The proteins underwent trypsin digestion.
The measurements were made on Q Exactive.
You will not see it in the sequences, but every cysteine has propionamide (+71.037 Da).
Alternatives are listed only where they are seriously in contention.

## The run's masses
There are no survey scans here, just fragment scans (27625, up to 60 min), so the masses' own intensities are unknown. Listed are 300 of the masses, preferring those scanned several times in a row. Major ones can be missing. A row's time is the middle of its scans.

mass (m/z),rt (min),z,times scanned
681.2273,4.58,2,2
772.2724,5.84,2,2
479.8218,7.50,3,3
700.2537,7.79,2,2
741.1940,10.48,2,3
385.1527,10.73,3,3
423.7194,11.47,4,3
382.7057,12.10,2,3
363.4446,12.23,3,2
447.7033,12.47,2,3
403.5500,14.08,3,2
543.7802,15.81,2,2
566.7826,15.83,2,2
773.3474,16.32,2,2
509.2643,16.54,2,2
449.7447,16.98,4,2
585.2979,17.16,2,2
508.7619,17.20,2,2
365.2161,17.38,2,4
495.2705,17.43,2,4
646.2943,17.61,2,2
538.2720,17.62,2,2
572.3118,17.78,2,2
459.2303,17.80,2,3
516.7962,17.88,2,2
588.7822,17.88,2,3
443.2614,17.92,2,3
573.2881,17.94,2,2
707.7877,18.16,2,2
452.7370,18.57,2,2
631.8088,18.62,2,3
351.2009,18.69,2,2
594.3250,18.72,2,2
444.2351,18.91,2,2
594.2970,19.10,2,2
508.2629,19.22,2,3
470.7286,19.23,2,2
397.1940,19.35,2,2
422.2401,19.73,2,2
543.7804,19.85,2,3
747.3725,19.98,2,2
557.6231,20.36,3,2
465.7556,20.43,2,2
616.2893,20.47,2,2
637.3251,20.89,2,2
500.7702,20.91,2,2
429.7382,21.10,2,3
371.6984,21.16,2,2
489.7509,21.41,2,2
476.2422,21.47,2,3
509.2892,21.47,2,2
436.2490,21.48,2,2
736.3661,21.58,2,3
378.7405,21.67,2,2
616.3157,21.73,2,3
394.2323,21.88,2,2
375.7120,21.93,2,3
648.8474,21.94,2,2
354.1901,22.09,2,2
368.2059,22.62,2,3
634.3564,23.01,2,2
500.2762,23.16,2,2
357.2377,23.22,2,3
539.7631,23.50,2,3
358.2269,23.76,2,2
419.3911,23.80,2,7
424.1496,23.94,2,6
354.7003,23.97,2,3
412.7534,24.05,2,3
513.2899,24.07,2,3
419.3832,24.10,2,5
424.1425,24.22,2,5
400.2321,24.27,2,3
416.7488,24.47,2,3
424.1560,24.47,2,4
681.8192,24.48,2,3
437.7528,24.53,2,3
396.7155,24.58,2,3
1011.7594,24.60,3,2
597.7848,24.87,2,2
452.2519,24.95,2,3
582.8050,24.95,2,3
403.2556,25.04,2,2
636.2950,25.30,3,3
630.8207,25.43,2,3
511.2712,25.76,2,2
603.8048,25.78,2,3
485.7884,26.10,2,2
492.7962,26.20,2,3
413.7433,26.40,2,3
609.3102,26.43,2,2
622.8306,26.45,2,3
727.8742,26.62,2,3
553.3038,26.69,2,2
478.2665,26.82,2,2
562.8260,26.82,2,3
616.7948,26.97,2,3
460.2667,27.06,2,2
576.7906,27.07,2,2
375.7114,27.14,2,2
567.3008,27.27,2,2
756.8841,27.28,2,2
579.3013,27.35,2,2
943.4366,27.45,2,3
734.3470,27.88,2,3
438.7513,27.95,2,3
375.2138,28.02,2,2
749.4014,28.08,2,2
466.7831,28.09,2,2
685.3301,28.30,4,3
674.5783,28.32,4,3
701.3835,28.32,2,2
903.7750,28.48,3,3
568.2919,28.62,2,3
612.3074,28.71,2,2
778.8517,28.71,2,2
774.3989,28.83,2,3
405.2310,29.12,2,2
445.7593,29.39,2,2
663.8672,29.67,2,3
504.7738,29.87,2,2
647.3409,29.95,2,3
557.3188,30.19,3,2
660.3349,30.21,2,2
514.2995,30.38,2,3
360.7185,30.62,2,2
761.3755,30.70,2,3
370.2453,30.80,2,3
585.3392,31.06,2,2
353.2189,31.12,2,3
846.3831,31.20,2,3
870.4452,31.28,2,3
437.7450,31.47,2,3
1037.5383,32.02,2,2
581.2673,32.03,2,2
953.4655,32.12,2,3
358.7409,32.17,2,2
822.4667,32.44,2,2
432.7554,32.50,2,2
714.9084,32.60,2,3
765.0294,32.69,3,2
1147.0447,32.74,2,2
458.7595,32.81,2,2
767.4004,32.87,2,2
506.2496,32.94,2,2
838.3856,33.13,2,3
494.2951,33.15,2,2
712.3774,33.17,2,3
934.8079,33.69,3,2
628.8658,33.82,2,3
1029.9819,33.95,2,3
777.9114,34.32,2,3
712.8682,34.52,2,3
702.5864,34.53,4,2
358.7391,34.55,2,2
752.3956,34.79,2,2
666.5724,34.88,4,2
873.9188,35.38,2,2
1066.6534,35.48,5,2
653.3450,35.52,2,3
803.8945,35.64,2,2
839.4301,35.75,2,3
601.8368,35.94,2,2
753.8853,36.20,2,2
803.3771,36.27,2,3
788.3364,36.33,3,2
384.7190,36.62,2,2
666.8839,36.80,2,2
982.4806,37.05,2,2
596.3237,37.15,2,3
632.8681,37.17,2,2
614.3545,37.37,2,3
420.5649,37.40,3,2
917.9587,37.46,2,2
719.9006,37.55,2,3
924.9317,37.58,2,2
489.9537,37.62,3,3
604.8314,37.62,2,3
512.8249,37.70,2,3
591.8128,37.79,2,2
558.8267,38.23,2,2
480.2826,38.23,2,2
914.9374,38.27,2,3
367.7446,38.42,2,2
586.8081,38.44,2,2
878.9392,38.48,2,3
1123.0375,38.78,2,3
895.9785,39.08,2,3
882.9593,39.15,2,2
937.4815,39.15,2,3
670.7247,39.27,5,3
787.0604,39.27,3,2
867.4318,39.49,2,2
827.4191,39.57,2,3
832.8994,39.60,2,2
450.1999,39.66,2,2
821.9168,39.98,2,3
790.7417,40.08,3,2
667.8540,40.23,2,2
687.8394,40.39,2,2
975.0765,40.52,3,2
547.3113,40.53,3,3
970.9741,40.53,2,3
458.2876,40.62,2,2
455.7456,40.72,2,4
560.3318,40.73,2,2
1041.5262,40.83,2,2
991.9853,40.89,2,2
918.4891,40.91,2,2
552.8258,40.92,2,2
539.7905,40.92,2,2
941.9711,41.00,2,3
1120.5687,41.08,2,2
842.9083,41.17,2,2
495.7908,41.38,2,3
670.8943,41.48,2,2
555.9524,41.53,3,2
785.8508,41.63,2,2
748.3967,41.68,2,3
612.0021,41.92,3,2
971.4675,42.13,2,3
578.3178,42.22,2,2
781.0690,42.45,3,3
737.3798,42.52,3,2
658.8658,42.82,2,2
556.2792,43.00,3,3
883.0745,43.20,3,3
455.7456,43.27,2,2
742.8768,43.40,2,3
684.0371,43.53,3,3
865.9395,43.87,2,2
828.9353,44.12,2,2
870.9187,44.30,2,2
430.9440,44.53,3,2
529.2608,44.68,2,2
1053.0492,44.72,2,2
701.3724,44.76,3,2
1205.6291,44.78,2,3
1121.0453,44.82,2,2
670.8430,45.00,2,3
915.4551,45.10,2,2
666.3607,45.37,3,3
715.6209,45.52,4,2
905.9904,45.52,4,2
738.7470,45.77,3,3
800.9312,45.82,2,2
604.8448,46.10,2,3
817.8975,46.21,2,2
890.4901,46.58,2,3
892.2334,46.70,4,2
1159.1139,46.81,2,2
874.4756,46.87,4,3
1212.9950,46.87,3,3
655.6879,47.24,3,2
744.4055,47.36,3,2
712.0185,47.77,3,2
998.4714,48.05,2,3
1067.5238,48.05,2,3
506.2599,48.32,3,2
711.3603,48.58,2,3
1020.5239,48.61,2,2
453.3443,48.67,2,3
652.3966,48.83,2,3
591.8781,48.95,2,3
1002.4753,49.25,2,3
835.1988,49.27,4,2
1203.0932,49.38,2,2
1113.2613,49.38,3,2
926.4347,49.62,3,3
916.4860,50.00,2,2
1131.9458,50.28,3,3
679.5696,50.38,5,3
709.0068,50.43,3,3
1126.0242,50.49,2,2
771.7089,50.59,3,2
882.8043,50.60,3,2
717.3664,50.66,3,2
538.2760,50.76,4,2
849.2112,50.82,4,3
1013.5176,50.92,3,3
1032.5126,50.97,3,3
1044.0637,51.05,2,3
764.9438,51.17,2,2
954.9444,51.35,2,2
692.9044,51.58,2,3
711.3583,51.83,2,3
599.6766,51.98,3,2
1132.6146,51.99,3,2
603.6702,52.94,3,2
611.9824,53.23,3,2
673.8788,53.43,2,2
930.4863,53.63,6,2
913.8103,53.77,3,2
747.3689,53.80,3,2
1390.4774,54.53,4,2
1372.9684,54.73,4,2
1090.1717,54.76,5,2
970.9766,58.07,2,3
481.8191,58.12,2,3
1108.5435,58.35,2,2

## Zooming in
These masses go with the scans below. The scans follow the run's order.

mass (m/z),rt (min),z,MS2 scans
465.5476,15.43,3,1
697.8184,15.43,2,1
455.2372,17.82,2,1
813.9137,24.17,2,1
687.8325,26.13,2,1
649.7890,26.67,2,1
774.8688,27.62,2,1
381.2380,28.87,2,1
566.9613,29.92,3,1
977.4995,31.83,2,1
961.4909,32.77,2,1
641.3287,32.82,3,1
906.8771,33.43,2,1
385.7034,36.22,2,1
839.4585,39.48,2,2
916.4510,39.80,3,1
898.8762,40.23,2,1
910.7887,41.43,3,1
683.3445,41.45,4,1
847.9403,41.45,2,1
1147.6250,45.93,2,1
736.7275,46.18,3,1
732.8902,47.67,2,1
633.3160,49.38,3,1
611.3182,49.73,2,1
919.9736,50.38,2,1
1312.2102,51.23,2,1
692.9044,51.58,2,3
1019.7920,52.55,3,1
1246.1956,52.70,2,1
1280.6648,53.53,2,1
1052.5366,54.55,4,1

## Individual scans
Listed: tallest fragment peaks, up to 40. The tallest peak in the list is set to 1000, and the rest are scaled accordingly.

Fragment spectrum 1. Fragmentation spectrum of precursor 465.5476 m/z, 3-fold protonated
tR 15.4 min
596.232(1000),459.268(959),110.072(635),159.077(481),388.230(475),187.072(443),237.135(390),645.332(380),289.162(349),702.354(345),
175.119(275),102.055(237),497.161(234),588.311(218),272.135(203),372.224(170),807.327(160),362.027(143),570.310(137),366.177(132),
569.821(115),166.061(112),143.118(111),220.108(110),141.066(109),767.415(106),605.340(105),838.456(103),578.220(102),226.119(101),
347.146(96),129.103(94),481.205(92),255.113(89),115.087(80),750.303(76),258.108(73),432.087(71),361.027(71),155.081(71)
Annotated peaks:
b(5)+	596.23
y(4)+	459.27
Imm-H	110.07
int. GE-CO	159.08
y(3)+	388.23
int. GE	187.07
b(2)+	237.14
y(6)+	645.33
y(2)+	289.16
y(7)+	702.35
y(1)+	175.12
Imm-E	102.06
int. HEDD	497.16
y(5)+	588.31
y(2)-NH3+	272.14
b(8)+	807.33
b(3)+	366.18
b(5)-H2O+	578.22
b(6)++	347.15
b(4)+	481.21
b(7)+	750.30
int. GEA	258.11
int. PG	155.08
Candidates:
  VHEDDPGGEAVNR, probability 99%

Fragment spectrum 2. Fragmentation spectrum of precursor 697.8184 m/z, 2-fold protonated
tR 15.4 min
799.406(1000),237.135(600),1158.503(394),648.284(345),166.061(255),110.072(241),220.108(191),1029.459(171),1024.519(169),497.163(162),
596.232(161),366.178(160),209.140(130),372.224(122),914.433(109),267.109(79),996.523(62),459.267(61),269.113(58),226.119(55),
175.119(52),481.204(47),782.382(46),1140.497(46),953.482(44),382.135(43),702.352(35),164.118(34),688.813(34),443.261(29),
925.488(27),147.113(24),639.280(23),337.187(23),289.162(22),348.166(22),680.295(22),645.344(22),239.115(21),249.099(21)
Same neutral mass as scan 1, at another charge and at about the same time. Shared peaks include that scan's b(2)+, b(3)+, b(4)+, b(5)+, y(1)+, y(2)+, y(4)+ and y(7)+.
Annotated peaks:
y(8)+	799.41
b(2)+	237.14
y(11)+	1158.50
y(12)++	648.28
Imm-H	110.07
y(10)+	1029.46
int. HEDD	497.16
b(5)+	596.23
b(3)+	366.18
a(2)+	209.14
y(9)+	914.43
int. HE	267.11
y(4)+	459.27
y(1)+	175.12
b(4)+	481.20
y(8)-NH3+	782.38
y(11)-H2O+	1140.50
int. HED	382.14
y(7)+	702.35
p-H2O++	688.81
y(12)-H2O++	639.28
y(2)+	289.16
b(3)-H2O+	348.17
int. HE-CO	239.12
int. HE-H2O	249.10
Candidates:
  VHEDDPGGEAVNR, probability 99%
Looks chimeric with: DAATGRPNAVAPQK [z=2] - y(1)+ 147.11, y(3)+ 372.22, y(4)+ 443.26, b(10)+ 953.48, b(11)+ 1024.52

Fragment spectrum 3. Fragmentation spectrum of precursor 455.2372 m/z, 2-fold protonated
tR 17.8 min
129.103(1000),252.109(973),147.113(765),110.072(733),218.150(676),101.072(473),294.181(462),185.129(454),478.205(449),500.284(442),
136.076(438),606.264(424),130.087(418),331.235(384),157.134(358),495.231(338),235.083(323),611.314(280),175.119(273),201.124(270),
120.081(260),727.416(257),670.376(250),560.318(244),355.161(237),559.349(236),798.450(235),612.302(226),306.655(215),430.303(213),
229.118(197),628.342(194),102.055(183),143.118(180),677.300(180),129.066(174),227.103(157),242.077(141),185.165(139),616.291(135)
Annotated peaks:
y(1)-H2O+	129.10
y(1)+	147.11
y(2)+	294.18
y(1)-NH3+	130.09
Imm-F	120.08
b(4)-H2O+	355.16
b(3)-H2O+	242.08
b(6)+	616.29
Candidates:
  GSDIKDFK, probability 85%

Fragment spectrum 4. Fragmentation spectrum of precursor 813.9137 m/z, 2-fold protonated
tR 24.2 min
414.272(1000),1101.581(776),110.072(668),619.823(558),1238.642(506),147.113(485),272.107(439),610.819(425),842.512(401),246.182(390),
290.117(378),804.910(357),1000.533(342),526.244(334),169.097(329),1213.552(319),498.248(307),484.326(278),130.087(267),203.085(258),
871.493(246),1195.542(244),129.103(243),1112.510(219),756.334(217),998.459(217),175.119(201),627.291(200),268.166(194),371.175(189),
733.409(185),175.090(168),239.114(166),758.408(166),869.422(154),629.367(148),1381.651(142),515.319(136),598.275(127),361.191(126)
Annotated peaks:
y(4)+	414.27
y(10)+	1101.58
Imm-H	110.07
y(11)++	619.82
y(11)+	1238.64
y(1)+	147.11
b(3)-H2O+	272.11
y(11)-H2O++	610.82
y(2)+	246.18
b(3)+	290.12
p-H2O++	804.91
y(9)+	1000.53
b(5)+	526.24
int. PA	169.10
b(11)+	1213.55
a(5)+	498.25
y(1)-NH3+	130.09
b(2)+	203.09
y(8)+	871.49
b(11)-H2O+	1195.54
y(1)-H2O+	129.10
b(10)+	1112.51
b(7)+	756.33
b(9)+	998.46
b(6)+	627.29
int. PAV	268.17
b(4)-H2O+	371.18
a(2)+	175.09
int. HT	239.11
y(7)+	758.41
b(8)+	869.42
y(6)+	629.37
b(13)+	1381.65
y(5)+	515.32
b(11)-H2O++	598.28
Candidates:
  MASVHTELENTPAVK, probability 99%

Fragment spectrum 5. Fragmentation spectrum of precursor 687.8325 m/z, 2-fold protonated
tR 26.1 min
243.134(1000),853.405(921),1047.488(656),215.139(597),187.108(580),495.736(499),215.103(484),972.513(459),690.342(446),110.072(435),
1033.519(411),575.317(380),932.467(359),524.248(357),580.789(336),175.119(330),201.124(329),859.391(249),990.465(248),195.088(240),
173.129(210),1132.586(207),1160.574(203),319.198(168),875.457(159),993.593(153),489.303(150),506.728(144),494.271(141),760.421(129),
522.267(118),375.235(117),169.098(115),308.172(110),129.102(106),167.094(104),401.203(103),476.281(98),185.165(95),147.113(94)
Annotated peaks:
y(7)+	853.41
y(9)+	1047.49
a(2)+	187.11
y(8)++	495.74
b(2)+	215.10
y(6)+	690.34
Imm-H	110.07
y(5)+	575.32
y(9)++	524.25
y(10)++	580.79
y(1)+	175.12
int. TV	201.12
y(8)+	990.47
int. GH	195.09
int. TV-CO	173.13
y(10)+	1160.57
a(5)+	494.27
b(5)+	522.27
y(3)+	375.24
int. LGH	308.17
int. GH-CO	167.09
int. AETV	401.20
Candidates:
  DVLGHYDAETVR, probability 90%
Looks chimeric with: IEVTGDAAEGITAK [z=2] - y(1)+ 147.11, b(2)+ 243.13, y(3)+ 319.20, y(5)+ 489.30, y(8)+ 760.42, y(10)+ 932.47, y(11)+ 1033.52, y(12)+ 1132.59

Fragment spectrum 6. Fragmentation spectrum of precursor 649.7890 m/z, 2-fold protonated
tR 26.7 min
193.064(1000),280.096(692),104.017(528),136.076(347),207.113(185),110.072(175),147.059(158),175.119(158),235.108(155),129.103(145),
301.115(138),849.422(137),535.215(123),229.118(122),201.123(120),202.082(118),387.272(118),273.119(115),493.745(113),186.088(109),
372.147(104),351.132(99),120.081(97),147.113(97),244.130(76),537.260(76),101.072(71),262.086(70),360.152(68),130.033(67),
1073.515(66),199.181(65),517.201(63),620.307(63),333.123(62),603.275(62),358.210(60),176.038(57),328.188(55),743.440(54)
Annotated peaks:
y(1)+	193.06
y(2)+	280.10
Imm-Y	136.08
a(2)+	207.11
b(2)+	235.11
int. GQD	301.12
b(5)+	535.22
int. DI	229.12
int. DI-CO	201.12
int. SN	202.08
int. SNA	273.12
int. GQ	186.09
y(3)+	351.13
Imm-Q	101.07
y(2)-H2O+	262.09
int. SNAS	360.15
b(5)-H2O+	517.20
y(3)-H2O+	333.12
int. DIV	328.19
Candidates:
  YAGQDIVSNASC, probability 90%

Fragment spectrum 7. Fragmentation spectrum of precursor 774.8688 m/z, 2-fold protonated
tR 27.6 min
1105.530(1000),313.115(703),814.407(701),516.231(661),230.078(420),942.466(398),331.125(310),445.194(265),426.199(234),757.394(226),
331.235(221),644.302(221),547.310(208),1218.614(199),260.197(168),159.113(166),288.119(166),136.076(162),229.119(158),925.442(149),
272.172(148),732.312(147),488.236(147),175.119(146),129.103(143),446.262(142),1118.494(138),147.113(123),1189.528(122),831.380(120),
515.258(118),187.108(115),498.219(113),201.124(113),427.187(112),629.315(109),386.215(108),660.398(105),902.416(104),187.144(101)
Annotated peaks:
y(9)+	1105.53
b(3)-H2O+	313.12
y(7)+	814.41
b(2)+	230.08
y(8)+	942.47
b(3)+	331.13
b(4)-H2O+	426.20
y(5)+	644.30
y(10)+	1218.61
Imm-Y	136.08
y(8)-NH3+	925.44
y(2)+	272.17
y(1)+	175.12
y(4)+	515.26
b(4)-NH3+	427.19
y(3)+	386.22
Candidates:
  NDTIYQGIEENPR, probability 99%

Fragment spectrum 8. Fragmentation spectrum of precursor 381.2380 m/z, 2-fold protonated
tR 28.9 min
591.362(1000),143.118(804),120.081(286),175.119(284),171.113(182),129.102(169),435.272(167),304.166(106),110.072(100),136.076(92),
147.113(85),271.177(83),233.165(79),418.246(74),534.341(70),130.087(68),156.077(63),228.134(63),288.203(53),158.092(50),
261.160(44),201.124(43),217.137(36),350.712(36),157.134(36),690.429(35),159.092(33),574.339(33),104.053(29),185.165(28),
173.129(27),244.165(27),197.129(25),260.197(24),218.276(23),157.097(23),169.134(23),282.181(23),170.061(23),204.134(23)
Annotated peaks:
y(5)+	591.36
a(2)+	143.12
Imm-F	120.08
y(1)+	175.12
b(2)+	171.11
int. VG-CO	129.10
y(3)+	435.27
int. GVF	304.17
y(2)-NH3+	271.18
int. FI-CO	233.17
y(3)-NH3+	418.25
y(4)+	534.34
b(3)+	228.13
y(2)+	288.20
y(1)-NH3+	158.09
int. FI	261.16
y(6)+	690.43
y(5)-NH3+	574.34
int. VG	157.10
Candidates:
  AVGVFIR, probability 99%

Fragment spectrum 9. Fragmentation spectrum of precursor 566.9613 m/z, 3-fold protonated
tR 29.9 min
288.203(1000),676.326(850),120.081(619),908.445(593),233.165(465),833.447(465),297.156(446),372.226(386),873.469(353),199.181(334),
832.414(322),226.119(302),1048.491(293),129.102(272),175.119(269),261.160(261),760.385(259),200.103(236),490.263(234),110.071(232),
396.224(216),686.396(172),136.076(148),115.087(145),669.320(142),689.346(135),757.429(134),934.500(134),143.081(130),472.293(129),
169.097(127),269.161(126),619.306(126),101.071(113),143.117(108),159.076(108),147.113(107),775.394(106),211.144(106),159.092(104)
Annotated peaks:
y(2)+	288.20
y(6)+	676.33
int. PAGA	297.16
y(8)+	832.41
int. PAG	226.12
y(10)+	1048.49
y(1)+	175.12
int. AGA	200.10
y(4)+	490.26
int. PAGAV	396.22
a(2)+	115.09
b(2)+	143.08
y(5)+	619.31
y(7)+	775.39
Candidates:
  AAIPAGAVSEGVGESDIR, probability 99%

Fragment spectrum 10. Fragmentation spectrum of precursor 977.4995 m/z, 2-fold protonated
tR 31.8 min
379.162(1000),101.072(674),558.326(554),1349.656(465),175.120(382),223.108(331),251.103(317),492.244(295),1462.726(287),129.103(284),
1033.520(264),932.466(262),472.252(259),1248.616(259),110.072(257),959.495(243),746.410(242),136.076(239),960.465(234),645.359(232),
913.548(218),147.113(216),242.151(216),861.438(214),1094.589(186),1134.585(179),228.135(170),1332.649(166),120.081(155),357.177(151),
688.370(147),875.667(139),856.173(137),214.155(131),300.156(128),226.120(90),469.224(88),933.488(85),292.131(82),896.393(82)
Annotated peaks:
b(3)+	379.16
Imm-Q	101.07
y(5)+	558.33
y(13)+	1349.66
a(2)+	223.11
b(2)+	251.10
b(4)+	492.24
y(14)+	1462.73
y(1)-H2O+	129.10
y(10)+	1033.52
y(9)+	932.47
y(12)+	1248.62
y(7)+	746.41
Imm-Y	136.08
y(6)+	645.36
y(1)+	147.11
int. QI	242.15
y(8)+	861.44
y(11)+	1134.59
y(13)-NH3+	1332.65
b(6)-H2O+	688.37
int. QI-CO	214.16
int. YQ	292.13
Candidates:
  SYQILTNTTADTSPNSLK, probability 90%

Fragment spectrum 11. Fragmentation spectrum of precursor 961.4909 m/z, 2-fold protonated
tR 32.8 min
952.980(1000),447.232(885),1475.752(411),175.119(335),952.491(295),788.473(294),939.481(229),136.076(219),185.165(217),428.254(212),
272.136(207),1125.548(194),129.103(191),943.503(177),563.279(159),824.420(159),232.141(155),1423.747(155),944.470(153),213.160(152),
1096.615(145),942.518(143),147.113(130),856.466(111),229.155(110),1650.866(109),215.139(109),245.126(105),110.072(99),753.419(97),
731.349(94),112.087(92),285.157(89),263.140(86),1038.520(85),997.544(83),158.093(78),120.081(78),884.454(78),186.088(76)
Annotated peaks:
p-NH3++	952.98
y(4)+	447.23
b(13)+	1475.75
y(1)+	175.12
p-H2O++	952.49
Imm-Y	136.08
int. VL-CO	185.17
int. TLNV	428.25
b(2)+	272.14
int. VL	213.16
b(10)+	1096.62
a(8)+	856.47
y(15)+	1650.87
int. TL	215.14
y(2)-NH3+	245.13
Imm-R-NH3	112.09
y(9)+	1038.52
b(9)+	997.54
y(1)-NH3+	158.09
b(8)+	884.45
int. GQ	186.09
Candidates:
  RDGQTLNVLVTYDANSR, probability 90%

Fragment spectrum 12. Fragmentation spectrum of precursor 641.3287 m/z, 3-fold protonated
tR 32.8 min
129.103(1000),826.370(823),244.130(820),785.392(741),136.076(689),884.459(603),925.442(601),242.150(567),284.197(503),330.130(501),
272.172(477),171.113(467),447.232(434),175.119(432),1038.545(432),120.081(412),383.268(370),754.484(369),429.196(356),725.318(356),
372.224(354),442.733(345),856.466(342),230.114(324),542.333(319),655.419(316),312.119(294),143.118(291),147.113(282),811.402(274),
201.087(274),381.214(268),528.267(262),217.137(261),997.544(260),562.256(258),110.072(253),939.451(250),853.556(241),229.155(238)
Same neutral mass as scan 11, in a different charge state and at about the same time. Recurring here: that scan's b(8)+, b(9)+, y(1)+ and y(4)+.
Annotated peaks:
y(7)+	826.37
b(7)+	785.39
Imm-Y	136.08
b(8)+	884.46
y(8)+	925.44
y(4)+	447.23
y(1)+	175.12
y(6)+	725.32
b(8)++	442.73
a(8)+	856.47
b(9)+	997.54
y(5)+	562.26
Candidates:
  RDGQTLNVLVTYDANSR, probability 99%

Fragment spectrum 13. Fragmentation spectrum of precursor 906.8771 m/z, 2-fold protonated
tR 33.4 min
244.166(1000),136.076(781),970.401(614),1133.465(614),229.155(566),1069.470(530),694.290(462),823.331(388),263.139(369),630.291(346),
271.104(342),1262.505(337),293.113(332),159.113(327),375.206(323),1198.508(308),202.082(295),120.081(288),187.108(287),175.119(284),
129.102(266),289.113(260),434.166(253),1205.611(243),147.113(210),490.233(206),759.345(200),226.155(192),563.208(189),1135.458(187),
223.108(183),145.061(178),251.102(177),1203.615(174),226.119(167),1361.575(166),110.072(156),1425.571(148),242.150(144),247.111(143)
Annotated peaks:
y(2)+	244.17
Imm-Y	136.08
y(8)+	970.40
y(9)+	1133.47
y(9)-CH4SO+	1069.47
y(6)+	694.29
y(7)+	823.33
y(6)-CH4SO+	630.29
y(10)+	1262.51
int. YE	293.11
a(2)+	159.11
y(3)+	375.21
y(10)-CH4SO+	1198.51
int. SGG	202.08
Imm-F	120.08
b(2)+	187.11
y(1)-H2O+	129.10
int. SGGS	289.11
y(1)+	147.11
y(4)+	490.23
y(2)-H2O+	226.16
int. SY-CO	223.11
int. SG	145.06
int. SY	251.10
b(3)-H2O+	226.12
y(11)-CH4SO+	1361.58
y(11)+	1425.57
Candidates:
  VSGGSYEYFEGM(ox)DMPK, probability 99%

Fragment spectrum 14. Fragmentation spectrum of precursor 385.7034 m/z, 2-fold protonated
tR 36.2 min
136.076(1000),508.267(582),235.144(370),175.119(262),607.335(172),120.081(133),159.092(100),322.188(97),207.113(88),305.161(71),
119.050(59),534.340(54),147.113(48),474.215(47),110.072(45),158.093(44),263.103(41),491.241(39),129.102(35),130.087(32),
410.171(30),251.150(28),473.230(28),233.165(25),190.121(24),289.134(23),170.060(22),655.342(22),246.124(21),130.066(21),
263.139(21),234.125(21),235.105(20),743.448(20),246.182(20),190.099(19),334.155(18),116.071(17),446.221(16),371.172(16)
Annotated peaks: no assignments
Candidates: unassigned

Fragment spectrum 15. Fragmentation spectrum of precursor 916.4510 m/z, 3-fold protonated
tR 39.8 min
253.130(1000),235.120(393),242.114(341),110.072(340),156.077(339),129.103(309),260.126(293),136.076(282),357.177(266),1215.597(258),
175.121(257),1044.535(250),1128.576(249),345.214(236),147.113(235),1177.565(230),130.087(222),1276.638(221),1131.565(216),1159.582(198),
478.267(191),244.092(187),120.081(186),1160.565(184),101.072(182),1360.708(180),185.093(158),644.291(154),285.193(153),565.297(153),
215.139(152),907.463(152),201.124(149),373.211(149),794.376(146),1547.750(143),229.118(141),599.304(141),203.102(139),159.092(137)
Annotated peaks:
Imm-H	110.07
y(1)-H2O+	129.10
Imm-Y	136.08
y(11)+	1215.60
y(10)+	1128.58
y(1)+	147.11
y(1)-NH3+	130.09
y(4)+	478.27
b(12)-H2O++	644.29
y(5)+	565.30
y(2)-NH3+	201.12
y(11)-H2O++	599.30
Candidates:
  M(ox)YHVVASDLDGTLLSPDHTLSPYAK isolated at M+1, probability 60%

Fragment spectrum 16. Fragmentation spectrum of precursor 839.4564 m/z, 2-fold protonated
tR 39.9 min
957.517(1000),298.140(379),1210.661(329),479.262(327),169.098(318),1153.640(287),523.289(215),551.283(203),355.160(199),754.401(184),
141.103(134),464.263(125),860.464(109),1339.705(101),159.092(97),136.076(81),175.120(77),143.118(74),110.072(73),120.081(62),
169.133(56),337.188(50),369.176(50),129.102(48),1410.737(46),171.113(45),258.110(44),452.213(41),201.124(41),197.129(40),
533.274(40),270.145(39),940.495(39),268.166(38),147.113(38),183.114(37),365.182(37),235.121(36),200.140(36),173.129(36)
Annotated peaks:
y(9)+	957.52
int. PAE	298.14
y(12)+	1210.66
y(9)++	479.26
int. PA	169.10
y(11)+	1153.64
int. PAEGPV	551.28
int. PAEG	355.16
y(15)++	754.40
int. PA-CO	141.10
y(4)+	464.26
y(8)+	860.46
y(13)+	1339.71
y(1)+	175.12
a(2)+	143.12
Imm-F	120.08
int. VP-CO	169.13
y(14)+	1410.74
b(2)+	171.11
int. AEG	258.11
int. PAEGP	452.21
int. VP	197.13
y(9)-NH3+	940.50
b(3)+	268.17
Candidates:
  AVPAEGPVPPAIDFAAR, probability 99%

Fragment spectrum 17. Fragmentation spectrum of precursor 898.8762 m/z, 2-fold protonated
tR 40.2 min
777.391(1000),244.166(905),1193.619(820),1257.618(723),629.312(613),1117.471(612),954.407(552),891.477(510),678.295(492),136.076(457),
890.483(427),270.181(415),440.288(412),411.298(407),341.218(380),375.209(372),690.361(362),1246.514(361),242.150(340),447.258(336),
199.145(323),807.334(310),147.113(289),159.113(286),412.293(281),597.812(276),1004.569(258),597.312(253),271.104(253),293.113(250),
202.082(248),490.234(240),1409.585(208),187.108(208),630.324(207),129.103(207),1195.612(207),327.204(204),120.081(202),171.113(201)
Relative to scan 13, this peptide measures about 16.00 Da lighter. Shared peaks include that scan's b(2)+, y(1)+, y(2)+, y(3)+ and y(4)+. Moved by the same mass: scan 13's y(6)+ to 678.30, y(7)+ to 807.33, y(8)+ to 954.41, y(9)+ to 1117.47, y(10)+ to 1246.51.
Annotated peaks:
y(2)+	244.17
y(9)+	1117.47
y(8)+	954.41
y(6)+	678.30
Imm-Y	136.08
y(3)+	375.21
y(10)+	1246.51
y(7)+	807.33
y(1)+	147.11
a(2)+	159.11
int. SGG	202.08
y(4)+	490.23
y(11)+	1409.59
b(2)+	187.11
y(1)-H2O+	129.10
Imm-F	120.08
Candidates:
  VSGGSYEYFEGMDMPK, probability 90%

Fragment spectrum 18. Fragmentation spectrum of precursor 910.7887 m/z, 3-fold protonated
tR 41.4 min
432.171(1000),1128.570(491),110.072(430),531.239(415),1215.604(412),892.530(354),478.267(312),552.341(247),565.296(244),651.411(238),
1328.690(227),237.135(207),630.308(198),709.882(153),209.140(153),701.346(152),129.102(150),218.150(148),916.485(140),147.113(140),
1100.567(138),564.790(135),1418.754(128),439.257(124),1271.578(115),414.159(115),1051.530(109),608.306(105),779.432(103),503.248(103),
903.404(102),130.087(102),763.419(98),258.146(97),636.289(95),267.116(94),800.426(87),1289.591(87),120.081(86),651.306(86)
Annotated peaks:
b(3)+	432.17
y(10)+	1128.57
Imm-H	110.07
b(4)+	531.24
y(11)+	1215.60
y(4)+	478.27
y(5)+	565.30
y(12)+	1328.69
int. HV	237.14
b(5)+	630.31
int. HV-CO	209.14
b(6)+	701.35
y(1)-H2O+	129.10
y(2)+	218.15
y(8)+	916.49
y(1)+	147.11
y(21)++	1100.57
y(10)++	564.79
b(12)-H2O+	1271.58
b(3)-H2O+	414.16
y(11)++	608.31
y(7)+	779.43
a(4)+	503.25
b(8)+	903.40
y(1)-NH3+	130.09
int. VAS	258.15
b(12)-H2O++	636.29
a(2)+	267.12
y(15)++	800.43
b(12)+	1289.59
int. PDHTLS	651.31
Candidates:
  MYHVVASDLDGTLLSPDHTLSPYAK, probability 99%

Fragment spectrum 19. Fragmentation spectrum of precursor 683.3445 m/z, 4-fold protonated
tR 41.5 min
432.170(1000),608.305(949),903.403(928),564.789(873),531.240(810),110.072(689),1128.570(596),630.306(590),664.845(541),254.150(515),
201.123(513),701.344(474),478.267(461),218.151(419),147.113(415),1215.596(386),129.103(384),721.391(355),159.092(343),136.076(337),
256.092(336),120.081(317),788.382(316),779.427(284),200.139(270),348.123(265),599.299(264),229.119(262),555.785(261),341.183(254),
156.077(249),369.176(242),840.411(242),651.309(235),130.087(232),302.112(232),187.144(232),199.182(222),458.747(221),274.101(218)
Same neutral mass as scan 18, in a different charge state and at about the same time. The peaks in common include scan 18's y(1)+, y(2)+, y(4)+, y(7)+, y(10)+, y(10)++, y(11)+ and y(11)++.
Annotated peaks:
b(3)+	432.17
y(11)++	608.31
b(8)+	903.40
y(10)++	564.79
b(4)+	531.24
Imm-H	110.07
y(10)+	1128.57
b(5)+	630.31
y(12)++	664.85
y(2)-NH3+	201.12
b(6)+	701.34
y(4)+	478.27
y(2)+	218.15
y(1)+	147.11
y(11)+	1215.60
y(1)-H2O+	129.10
y(13)++	721.39
Imm-Y	136.08
int. ASD-H2O	256.09
b(7)+	788.38
y(7)+	779.43
y(2)-H2O+	200.14
y(11)-H2O++	599.30
int. DL	229.12
y(10)-H2O++	555.79
b(18)+++	651.31
y(1)-NH3+	130.09
y(8)++	458.75
int. ASD	274.10
Candidates:
  MYHVVASDLDGTLLSPDHTLSPYAK, probability 99%

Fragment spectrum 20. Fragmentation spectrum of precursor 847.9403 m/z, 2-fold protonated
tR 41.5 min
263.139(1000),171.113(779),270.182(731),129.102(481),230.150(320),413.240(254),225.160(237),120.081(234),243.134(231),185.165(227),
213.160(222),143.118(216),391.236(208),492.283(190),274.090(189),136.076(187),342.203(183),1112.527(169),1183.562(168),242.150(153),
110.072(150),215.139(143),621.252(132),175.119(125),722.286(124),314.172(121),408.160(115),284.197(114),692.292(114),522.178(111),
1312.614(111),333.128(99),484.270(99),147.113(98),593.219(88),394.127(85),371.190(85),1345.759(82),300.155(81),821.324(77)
Annotated peaks:
y(2)+	263.14
b(2)+	171.11
b(3)+	270.18
int. TK	230.15
int. AVLE	413.24
Imm-F	120.08
int. LE	243.13
int. VL-CO	185.17
int. VL	213.16
a(2)+	143.12
y(3)+	391.24
y(4)+	492.28
Imm-Y	136.08
int. VLE	342.20
y(10)+	1112.53
y(11)+	1183.56
int. LE-CO	215.14
int. LEA	314.17
int. AVL	284.20
y(12)+	1312.61
int. DDY	394.13
int. LEAG	371.19
Candidates:
  VAVLEAGADDYVTKPF, probability 99%

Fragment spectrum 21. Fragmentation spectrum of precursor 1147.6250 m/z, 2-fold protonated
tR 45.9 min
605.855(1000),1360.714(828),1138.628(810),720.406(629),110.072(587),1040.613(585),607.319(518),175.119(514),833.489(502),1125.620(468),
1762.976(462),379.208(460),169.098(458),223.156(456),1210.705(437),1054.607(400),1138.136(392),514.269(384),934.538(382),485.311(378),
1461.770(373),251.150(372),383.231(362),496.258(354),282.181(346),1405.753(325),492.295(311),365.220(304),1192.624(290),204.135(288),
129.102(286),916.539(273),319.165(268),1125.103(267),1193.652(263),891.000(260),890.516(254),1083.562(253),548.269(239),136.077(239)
Annotated peaks:
y(14)+	1360.71
p-H2O++	1138.63
b(7)+	720.41
Imm-H	110.07
b(6)+	607.32
b(8)+	833.49
b(4)+	379.21
int. PA	169.10
int. HL-CO	223.16
b(9)+	934.54
y(15)+	1461.77
int. HL	251.15
int. LTPA	383.23
b(5)+	492.30
y(12)+	1192.62
y(2)+	204.14
y(1)-H2O+	129.10
y(3)+	319.17
y(6)+	548.27
Candidates:
  VAAHLDLLTPAPTVFTVAGTN(deam)GK, probability 85%

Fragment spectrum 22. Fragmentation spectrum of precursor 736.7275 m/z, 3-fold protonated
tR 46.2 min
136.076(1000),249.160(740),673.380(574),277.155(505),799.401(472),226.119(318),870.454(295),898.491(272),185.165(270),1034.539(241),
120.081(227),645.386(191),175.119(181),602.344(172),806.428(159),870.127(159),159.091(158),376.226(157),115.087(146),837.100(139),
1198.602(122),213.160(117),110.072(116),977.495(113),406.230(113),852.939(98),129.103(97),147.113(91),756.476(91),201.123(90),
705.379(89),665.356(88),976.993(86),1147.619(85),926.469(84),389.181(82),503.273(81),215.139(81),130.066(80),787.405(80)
Annotated peaks:
Imm-Y	136.08
b(7)+	673.38
b(9)+	898.49
y(10)+	1034.54
Imm-F	120.08
a(7)+	645.39
b(6)+	602.34
y(8)+	806.43
y(4)+	406.23
y(1)-H2O+	129.10
y(1)+	147.11
y(7)+	705.38
y(11)+	1147.62
int. PQY	389.18
b(5)+	503.27
Candidates:
  RFAGAVAPQYLDLTDALTGTK, probability 99%

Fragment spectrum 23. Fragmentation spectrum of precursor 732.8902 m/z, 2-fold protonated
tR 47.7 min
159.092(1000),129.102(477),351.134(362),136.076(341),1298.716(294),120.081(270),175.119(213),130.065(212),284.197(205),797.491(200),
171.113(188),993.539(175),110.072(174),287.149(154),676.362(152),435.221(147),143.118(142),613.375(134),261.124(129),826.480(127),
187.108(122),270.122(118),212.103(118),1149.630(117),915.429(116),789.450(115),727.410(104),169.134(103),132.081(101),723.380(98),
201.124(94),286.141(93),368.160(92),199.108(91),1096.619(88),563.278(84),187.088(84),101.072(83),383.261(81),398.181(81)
Annotated peaks:
Imm-W	159.09
y(1)-H2O+	129.10
Imm-F	120.08
y(9)+	993.54
a(2)+	287.15
y(6)+	676.36
y(4)+	435.22
y(11)+	1149.63
y(7)+	789.45
p-H2O++	723.38
y(5)+	563.28
a(1)+	101.07
Candidates:
  QWGVGFLLQSNSK isolated at M+1, probability 95%

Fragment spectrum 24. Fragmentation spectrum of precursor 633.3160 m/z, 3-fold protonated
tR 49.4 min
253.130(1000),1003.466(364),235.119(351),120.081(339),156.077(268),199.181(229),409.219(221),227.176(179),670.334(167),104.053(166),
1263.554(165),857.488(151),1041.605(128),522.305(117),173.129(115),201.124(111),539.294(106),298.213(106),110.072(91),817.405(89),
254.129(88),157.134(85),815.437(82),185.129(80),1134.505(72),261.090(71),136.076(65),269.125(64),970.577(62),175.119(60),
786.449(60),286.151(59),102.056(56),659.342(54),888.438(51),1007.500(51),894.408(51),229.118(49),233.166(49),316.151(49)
Annotated peaks:
y(2)+	253.13
b(9)+	1003.47
y(2)-H2O+	235.12
Imm-F	120.08
y(1)+	156.08
int. LI-CO	199.18
y(4)+	409.22
int. LI	227.18
b(6)+	670.33
Imm-M	104.05
b(11)+	1263.55
y(5)+	522.31
b(5)+	539.29
Imm-H	110.07
b(7)+	817.41
b(10)+	1134.51
int. ME	261.09
b(2)-NH3+	269.13
b(2)+	286.15
a(1)+	102.06
b(8)+	888.44
Candidates:
  ERPGVMFADMELIGVPH, probability 99%

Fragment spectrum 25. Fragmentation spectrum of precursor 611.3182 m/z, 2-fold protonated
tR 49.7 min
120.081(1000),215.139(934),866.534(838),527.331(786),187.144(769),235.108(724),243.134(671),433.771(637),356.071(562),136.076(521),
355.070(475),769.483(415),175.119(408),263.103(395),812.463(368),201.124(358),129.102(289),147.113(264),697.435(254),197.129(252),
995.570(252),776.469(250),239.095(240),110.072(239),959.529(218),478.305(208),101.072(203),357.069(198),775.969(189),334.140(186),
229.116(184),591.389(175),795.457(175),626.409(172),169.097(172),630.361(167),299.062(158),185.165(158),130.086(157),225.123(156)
Annotated peaks:
Imm-F	120.08
y(5)+	527.33
a(2)+	235.11
y(1)+	175.12
b(2)+	263.10
y(8)+	812.46
y(7)+	697.44
y(9)+	959.53
int. FDA	334.14
Candidates:
  DFFDAVPALAR, probability 99%

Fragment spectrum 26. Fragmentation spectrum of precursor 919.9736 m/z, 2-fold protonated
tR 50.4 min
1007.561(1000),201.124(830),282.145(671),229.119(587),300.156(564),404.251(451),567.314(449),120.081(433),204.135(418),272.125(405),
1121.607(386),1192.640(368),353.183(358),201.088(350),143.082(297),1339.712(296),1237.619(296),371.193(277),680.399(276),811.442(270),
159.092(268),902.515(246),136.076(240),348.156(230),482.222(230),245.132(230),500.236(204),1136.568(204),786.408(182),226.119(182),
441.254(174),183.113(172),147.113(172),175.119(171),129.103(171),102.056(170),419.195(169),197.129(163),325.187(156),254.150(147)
Annotated peaks:
y(9)+	1007.56
a(2)+	201.12
b(3)-H2O+	282.15
b(2)+	229.12
b(3)+	300.16
y(4)+	404.25
y(5)+	567.31
Imm-F	120.08
y(2)+	204.14
int. AAE	272.13
y(10)+	1121.61
y(11)+	1192.64
b(4)-H2O+	353.18
int. AE	201.09
int. AA	143.08
y(12)+	1339.71
b(4)+	371.19
y(6)+	680.40
y(7)+	811.44
Imm-Y	136.08
int. AEF	348.16
b(5)-H2O+	482.22
int. ML	245.13
b(5)+	500.24
int. PVML	441.25
y(1)+	147.11
y(1)-H2O+	129.10
a(1)+	102.06
int. AAEF	419.20
int. PV	197.13
Candidates:
  EVAAEFANPVMLYSIGK, probability 99%

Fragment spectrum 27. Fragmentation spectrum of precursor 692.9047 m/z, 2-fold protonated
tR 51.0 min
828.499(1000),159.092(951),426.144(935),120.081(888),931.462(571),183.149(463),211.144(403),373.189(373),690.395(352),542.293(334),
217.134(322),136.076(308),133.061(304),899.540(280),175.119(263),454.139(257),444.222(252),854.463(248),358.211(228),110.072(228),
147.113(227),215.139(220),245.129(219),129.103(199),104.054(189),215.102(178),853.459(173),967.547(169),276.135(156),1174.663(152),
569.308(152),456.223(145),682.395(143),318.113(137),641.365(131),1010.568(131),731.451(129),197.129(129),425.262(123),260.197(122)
Annotated peaks:
y(7)+	828.50
Imm-F	120.08
a(2)+	183.15
b(2)+	211.14
int. PFQ	373.19
y(8)+	899.54
int. PFQA	444.22
b(3)+	358.21
y(1)+	147.11
y(1)-H2O+	129.10
y(10)+	1174.66
int. PPFNL	569.31
int. PPFN	456.22
int. PPFNLI	682.40
y(9)-NH3+	1010.57
y(6)+	731.45
y(2)+	260.20
Candidates:
  LPFQAPPFNLIK, probability 99%

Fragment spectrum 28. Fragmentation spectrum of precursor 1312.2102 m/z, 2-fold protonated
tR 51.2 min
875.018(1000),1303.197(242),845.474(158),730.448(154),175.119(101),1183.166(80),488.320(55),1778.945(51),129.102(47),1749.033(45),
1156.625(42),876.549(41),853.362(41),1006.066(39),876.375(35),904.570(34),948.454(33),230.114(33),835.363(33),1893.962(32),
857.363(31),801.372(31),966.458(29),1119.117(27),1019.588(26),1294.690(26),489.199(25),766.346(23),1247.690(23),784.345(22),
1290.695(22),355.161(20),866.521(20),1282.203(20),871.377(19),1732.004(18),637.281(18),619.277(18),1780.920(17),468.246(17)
Annotated peaks:
y(15)++	875.02
p-H2O++	1303.20
y(7)+	845.47
y(6)+	730.45
y(1)+	175.12
y(20)++	1183.17
y(4)+	488.32
b(15)+	1778.95
y(15)+	1749.03
y(10)+	1156.63
y(17)++	1006.07
b(16)+	1893.96
b(7)-H2O+	857.36
y(19)++	1119.12
int. PEFD	489.20
y(21)++	1247.69
y(15)-NH3+	1732.00
Candidates:
  EEKPEFDPILLRPVDDLELTVR, probability 90%

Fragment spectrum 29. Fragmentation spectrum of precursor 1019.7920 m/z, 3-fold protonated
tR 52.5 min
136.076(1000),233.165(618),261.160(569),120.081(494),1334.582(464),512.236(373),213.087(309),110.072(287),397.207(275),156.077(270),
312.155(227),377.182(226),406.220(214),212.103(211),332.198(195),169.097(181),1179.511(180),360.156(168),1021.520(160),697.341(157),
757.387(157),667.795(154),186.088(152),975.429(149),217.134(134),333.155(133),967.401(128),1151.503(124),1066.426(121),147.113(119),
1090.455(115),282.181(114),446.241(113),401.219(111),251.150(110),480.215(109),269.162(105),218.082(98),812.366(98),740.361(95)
Annotated peaks:
Imm-Y	136.08
a(2)+	233.17
b(2)+	261.16
Imm-F	120.08
y(10)+	1334.58
int. PALDD	512.24
int. PD	213.09
Imm-H	110.07
int. PALD	397.21
y(1)+	156.08
int. PDV	312.16
y(3)+	406.22
int. NP	212.10
b(3)+	332.20
int. PA	169.10
int. PFD	360.16
y(5)+	697.34
b(7)+	757.39
y(10)++	667.80
int. AN	186.09
y(7)+	975.43
int. FAN	333.16
y(8)+	1090.46
int. PAL	282.18
b(4)+	446.24
y(2)-H2O+	251.15
y(2)+	269.16
y(6)+	812.37
b(7)-NH3+	740.36
Candidates:
  IFANPDVPALDDYYEPFDYDYQHLH, probability 99%

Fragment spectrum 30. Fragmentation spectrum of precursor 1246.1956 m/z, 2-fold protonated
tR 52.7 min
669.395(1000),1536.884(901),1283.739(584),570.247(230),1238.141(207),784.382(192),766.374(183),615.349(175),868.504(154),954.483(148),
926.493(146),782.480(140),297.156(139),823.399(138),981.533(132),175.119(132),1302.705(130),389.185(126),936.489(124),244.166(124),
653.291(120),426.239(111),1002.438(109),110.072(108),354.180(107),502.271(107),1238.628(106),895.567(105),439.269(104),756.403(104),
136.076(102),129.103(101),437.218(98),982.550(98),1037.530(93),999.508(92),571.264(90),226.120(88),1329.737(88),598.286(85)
Annotated peaks:
y(6)+	669.40
y(14)+	1536.88
y(11)+	1283.74
int. PYQLL	615.35
b(11)+	954.48
a(11)+	926.49
y(7)+	782.48
int. PAGA	297.16
b(10)-H2O+	823.40
int. PYQ	389.19
b(11)-H2O+	936.49
y(2)+	244.17
int. PLNT	426.24
int. PAGAG	354.18
int. PYQL	502.27
y(8)+	895.57
Imm-Y	136.08
y(1)-H2O+	129.10
int. PAG	226.12
Candidates:
  GLPAGAGTDTLPGVPYQLLPLNTPK isolated at M+1, probability 90%

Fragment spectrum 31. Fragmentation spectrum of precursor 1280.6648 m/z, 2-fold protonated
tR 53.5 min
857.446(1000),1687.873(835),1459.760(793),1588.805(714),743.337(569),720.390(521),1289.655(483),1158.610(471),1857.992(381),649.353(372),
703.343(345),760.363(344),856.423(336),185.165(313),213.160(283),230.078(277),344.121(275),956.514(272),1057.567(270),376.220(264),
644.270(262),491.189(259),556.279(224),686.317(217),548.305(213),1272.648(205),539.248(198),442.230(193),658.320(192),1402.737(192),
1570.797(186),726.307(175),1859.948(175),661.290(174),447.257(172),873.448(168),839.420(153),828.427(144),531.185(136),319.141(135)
Annotated peaks:
y(8)+	857.45
y(16)+	1687.87
y(14)+	1459.76
y(15)+	1588.81
b(7)-NH3+	743.34
y(7)+	720.39
y(12)+	1289.66
y(11)+	1158.61
y(18)+	1857.99
y(6)+	649.35
b(6)+	703.34
b(7)+	760.36
b(8)-NH3+	856.42
a(2)+	185.17
b(2)+	213.16
int. ND	230.08
int. NDN	344.12
y(9)+	956.51
y(10)+	1057.57
y(3)+	376.22
int. NDNF	491.19
b(5)+	556.28
b(6)-NH3+	686.32
y(5)+	548.31
b(5)-NH3+	539.25
b(4)+	442.23
y(13)+	1402.74
y(15)-H2O+	1570.80
y(4)+	447.26
b(8)+	873.45
int. NFG	319.14
Candidates:
  VINDNFGIVEGLMTTVHATTATQK, probability 99%

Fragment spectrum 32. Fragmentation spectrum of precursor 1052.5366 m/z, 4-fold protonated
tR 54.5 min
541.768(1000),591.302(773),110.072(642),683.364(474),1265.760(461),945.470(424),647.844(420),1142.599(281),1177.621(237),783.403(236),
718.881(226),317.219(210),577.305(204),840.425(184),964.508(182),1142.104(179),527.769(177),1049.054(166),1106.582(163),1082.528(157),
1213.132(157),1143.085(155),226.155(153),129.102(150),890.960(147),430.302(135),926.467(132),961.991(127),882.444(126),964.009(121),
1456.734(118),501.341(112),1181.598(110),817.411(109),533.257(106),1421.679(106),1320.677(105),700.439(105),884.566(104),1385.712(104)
Annotated peaks:
b(9)++	541.77
b(10)++	591.30
Imm-H	110.07
b(12)++	683.36
y(13)+	1265.76
b(8)+	945.47
b(11)++	647.84
y(22)++ isotope	1142.60
y(23)++	1177.62
b(14)++	783.40
b(13)++	718.88
y(3)+	317.22
b(15)++	840.43
y(18)++ isotope	964.51
y(22)++	1142.10
y(20)++	1049.05
y(21)++	1106.58
b(9)+	1082.53
y(24)++	1213.13
b(2)+	226.16
y(1)-H2O+	129.10
y(4)+	430.30
b(17)++	926.47
b(18)++	961.99
b(16)-NH3++	882.44
y(18)++	964.01
y(5)+	501.34
b(10)+	1181.60
b(7)+	817.41
b(9)-NH3++	533.26
y(26)++	1320.68
y(7)+	700.44
y(9)+	884.57
Candidates:
  KPEADIYQHVLAAENTAAADAVFFDDHPANVLAAQALGIK isolated at M+2, probability 99%

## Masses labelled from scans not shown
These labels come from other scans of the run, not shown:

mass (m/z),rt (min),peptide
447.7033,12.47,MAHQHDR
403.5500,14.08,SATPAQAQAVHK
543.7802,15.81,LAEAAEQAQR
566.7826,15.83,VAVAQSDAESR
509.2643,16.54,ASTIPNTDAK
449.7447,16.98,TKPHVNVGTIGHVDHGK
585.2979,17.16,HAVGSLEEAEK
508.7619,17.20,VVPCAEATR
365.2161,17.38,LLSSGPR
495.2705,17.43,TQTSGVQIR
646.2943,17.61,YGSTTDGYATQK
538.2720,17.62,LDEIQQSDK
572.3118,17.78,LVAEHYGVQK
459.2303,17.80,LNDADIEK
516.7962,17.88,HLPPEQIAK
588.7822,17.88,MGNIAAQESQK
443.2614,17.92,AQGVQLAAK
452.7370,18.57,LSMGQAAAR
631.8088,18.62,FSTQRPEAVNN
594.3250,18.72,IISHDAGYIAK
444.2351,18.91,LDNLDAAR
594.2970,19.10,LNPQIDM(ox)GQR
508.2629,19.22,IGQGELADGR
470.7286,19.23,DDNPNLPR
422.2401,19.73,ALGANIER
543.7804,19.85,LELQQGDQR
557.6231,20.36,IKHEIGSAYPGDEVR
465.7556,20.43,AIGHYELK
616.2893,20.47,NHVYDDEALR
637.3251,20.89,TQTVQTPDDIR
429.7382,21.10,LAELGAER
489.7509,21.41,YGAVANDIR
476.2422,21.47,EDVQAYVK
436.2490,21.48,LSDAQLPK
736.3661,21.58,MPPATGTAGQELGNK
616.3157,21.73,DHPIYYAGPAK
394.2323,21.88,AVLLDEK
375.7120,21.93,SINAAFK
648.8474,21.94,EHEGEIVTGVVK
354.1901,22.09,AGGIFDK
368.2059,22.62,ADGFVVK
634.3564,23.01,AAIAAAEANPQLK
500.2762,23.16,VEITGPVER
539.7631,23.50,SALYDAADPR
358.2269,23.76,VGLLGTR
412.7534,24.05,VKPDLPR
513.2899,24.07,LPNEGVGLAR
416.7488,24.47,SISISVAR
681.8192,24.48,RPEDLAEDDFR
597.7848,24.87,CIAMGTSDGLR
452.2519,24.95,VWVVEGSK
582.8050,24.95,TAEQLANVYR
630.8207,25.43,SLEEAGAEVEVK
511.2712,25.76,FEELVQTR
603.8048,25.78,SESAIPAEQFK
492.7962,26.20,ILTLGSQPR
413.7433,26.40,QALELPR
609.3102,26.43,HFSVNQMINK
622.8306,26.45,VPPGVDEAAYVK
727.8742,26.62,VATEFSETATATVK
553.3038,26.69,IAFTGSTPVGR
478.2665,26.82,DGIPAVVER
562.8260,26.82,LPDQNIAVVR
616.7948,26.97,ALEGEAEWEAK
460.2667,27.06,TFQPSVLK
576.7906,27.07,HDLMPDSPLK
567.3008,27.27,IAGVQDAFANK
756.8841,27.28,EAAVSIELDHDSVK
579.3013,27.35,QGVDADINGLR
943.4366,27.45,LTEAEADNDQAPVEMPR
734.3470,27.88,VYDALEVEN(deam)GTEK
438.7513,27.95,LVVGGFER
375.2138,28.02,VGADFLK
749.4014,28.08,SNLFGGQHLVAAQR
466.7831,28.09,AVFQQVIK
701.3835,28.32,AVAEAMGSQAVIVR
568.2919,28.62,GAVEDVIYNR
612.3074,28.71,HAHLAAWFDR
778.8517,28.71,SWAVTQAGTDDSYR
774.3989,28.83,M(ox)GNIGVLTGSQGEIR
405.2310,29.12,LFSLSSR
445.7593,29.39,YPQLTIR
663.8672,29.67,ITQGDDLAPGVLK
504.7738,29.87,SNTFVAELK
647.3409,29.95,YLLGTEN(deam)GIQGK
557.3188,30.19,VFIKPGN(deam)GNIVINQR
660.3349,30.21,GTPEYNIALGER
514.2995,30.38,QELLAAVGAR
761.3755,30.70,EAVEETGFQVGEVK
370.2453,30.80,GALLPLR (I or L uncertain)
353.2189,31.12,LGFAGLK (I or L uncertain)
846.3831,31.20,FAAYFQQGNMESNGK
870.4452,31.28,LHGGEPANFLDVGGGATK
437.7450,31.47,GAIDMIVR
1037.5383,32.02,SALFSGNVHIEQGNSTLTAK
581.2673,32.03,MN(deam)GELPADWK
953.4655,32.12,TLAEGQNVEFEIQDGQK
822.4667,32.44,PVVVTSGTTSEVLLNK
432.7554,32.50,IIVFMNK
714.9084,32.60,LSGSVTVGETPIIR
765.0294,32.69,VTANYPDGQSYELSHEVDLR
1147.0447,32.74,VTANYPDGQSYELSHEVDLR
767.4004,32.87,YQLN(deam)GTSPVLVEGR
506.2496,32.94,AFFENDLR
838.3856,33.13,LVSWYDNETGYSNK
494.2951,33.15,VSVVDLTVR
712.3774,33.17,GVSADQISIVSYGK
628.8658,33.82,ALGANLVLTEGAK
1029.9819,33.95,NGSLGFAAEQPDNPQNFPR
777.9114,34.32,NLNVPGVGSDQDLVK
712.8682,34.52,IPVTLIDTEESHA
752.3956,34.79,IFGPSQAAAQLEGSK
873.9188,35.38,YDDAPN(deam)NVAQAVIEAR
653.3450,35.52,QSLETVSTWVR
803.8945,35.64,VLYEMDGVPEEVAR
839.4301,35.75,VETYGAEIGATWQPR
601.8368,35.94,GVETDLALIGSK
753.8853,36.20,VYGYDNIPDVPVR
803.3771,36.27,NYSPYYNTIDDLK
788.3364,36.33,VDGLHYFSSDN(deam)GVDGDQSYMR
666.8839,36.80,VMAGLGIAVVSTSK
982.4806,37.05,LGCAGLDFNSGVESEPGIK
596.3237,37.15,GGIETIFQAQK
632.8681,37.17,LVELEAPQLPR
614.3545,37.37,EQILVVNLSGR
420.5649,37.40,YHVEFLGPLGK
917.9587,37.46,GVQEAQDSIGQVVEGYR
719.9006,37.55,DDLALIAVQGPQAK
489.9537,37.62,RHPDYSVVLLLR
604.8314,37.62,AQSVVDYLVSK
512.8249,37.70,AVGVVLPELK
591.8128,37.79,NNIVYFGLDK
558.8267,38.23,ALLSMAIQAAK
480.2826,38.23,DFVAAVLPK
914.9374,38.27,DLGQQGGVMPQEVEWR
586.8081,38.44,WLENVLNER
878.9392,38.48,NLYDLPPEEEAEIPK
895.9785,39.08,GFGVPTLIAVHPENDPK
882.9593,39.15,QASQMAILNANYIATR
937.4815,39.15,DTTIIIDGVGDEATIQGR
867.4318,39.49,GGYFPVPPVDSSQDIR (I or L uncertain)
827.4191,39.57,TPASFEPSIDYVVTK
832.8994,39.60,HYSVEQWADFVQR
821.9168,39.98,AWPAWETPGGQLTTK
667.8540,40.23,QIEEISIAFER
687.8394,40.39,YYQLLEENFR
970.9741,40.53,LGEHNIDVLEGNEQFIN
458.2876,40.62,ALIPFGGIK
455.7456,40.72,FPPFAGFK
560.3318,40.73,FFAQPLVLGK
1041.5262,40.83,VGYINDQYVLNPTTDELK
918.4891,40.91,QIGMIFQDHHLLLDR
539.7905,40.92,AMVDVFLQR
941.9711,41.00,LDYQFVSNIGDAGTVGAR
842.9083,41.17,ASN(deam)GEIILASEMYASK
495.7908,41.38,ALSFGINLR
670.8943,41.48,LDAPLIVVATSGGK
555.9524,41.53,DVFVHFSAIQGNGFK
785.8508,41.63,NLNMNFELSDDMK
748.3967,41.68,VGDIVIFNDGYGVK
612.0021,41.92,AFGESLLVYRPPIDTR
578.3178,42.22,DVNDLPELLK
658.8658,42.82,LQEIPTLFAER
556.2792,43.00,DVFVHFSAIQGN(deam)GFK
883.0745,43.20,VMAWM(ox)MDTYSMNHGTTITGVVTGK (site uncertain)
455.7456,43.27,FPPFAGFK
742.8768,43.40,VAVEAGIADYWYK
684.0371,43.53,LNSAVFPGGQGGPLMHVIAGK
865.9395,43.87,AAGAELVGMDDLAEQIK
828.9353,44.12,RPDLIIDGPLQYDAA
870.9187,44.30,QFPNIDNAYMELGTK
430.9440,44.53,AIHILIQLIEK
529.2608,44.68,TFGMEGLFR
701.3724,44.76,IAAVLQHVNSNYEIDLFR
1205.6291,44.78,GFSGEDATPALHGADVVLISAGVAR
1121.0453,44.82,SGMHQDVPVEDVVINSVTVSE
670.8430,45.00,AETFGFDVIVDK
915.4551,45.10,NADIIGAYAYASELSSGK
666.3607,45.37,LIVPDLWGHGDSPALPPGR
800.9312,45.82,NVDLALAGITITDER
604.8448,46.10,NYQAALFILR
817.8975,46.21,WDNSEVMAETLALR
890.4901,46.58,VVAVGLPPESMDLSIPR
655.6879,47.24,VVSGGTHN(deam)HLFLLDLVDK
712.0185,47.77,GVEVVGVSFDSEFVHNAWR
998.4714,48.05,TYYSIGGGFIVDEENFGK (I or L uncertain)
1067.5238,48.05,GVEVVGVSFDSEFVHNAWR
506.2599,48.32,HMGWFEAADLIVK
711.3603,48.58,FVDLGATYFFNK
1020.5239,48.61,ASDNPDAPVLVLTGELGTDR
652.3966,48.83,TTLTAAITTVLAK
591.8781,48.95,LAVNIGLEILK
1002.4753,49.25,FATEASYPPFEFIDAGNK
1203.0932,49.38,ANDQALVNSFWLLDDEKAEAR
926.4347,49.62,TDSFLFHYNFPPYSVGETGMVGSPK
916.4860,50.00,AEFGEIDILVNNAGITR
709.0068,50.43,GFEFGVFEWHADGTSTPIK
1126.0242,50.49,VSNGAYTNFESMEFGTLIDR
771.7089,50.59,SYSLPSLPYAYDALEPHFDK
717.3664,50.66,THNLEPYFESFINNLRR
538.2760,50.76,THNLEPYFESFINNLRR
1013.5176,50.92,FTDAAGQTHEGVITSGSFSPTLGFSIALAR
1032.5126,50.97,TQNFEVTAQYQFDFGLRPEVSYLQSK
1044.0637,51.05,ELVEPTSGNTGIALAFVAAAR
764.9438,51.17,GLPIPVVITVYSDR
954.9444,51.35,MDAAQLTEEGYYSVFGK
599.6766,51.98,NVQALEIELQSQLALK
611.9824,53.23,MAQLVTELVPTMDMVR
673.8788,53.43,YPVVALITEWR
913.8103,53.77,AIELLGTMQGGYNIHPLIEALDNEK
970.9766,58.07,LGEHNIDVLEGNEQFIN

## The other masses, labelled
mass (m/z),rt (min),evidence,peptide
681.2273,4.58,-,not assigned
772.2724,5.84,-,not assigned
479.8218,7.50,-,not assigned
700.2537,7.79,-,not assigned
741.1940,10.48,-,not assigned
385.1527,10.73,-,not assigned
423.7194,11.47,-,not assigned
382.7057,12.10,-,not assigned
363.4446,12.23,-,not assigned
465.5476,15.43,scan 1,VHEDDPGGEAVNR
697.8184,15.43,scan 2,VHEDDPGGEAVNR
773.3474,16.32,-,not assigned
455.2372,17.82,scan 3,GSDIKDFK
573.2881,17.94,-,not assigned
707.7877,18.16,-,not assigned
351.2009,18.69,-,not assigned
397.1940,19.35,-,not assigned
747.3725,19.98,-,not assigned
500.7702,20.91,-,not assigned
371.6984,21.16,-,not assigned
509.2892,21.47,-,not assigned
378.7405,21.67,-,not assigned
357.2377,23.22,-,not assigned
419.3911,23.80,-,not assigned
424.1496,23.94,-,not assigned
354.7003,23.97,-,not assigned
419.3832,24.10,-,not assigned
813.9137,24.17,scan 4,MASVHTELENTPAVK
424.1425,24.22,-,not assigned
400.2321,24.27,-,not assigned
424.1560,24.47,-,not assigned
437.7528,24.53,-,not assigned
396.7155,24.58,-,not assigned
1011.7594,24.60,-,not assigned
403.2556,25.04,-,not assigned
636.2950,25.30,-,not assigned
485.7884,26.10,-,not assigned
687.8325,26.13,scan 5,DVLGHYDAETVR
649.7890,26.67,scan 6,YAGQDIVSNASC
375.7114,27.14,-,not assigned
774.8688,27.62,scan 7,NDTIYQGIEENPR
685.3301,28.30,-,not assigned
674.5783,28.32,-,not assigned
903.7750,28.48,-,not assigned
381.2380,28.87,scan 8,AVGVFIR
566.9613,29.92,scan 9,AAIPAGAVSEGVGESDIR
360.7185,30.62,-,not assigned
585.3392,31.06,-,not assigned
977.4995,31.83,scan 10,SYQILTNTTADTSPNSLK
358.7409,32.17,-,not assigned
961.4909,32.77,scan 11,RDGQTLNVLVTYDANSR
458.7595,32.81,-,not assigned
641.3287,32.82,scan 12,RDGQTLNVLVTYDANSR
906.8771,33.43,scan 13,VSGGSYEYFEGM(ox)DMPK
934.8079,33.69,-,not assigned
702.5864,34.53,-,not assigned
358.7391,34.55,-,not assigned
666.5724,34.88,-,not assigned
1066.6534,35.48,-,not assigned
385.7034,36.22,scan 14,not assigned
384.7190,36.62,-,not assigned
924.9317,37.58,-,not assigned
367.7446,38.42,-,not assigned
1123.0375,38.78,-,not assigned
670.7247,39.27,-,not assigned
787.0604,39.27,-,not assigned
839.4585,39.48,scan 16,AVPAEGPVPPAIDFAAR
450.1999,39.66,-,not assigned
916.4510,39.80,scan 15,M(ox)YHVVASDLDGTLLSPDHTLSPYAK isolated at M+1 (uncertain)
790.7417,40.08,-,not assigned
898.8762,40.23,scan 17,VSGGSYEYFEGMDMPK
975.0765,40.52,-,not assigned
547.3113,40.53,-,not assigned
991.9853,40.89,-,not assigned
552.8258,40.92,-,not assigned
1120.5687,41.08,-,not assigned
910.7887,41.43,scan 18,MYHVVASDLDGTLLSPDHTLSPYAK
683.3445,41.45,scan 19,MYHVVASDLDGTLLSPDHTLSPYAK
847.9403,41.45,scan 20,VAVLEAGADDYVTKPF
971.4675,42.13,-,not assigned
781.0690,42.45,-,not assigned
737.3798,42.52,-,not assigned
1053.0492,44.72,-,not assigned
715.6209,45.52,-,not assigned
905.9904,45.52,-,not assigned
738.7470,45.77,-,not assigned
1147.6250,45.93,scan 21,VAAHLDLLTPAPTVFTVAGTN(deam)GK
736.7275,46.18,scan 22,RFAGAVAPQYLDLTDALTGTK
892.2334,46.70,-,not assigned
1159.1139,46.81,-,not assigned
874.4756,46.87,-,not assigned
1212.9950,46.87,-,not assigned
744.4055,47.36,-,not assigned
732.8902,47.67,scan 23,QWGVGFLLQSNSK isolated at M+1
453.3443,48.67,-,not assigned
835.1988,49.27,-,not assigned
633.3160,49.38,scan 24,ERPGVMFADMELIGVPH
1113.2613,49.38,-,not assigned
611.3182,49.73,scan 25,DFFDAVPALAR
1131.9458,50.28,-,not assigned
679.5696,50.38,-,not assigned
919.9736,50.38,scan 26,EVAAEFANPVMLYSIGK
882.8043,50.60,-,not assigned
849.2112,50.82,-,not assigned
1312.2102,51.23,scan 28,EEKPEFDPILLRPVDDLELTVR
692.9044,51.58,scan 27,LPFQAPPFNLIK
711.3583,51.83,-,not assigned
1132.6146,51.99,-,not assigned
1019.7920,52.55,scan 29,IFANPDVPALDDYYEPFDYDYQHLH
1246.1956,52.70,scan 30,GLPAGAGTDTLPGVPYQLLPLNTPK isolated at M+1
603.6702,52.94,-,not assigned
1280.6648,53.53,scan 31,VINDNFGIVEGLMTTVHATTATQK
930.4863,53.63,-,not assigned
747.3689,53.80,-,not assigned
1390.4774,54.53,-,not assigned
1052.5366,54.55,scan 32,KPEADIYQHVLAAENTAAADAVFFDDHPANVLAAQALGIK isolated at M+2
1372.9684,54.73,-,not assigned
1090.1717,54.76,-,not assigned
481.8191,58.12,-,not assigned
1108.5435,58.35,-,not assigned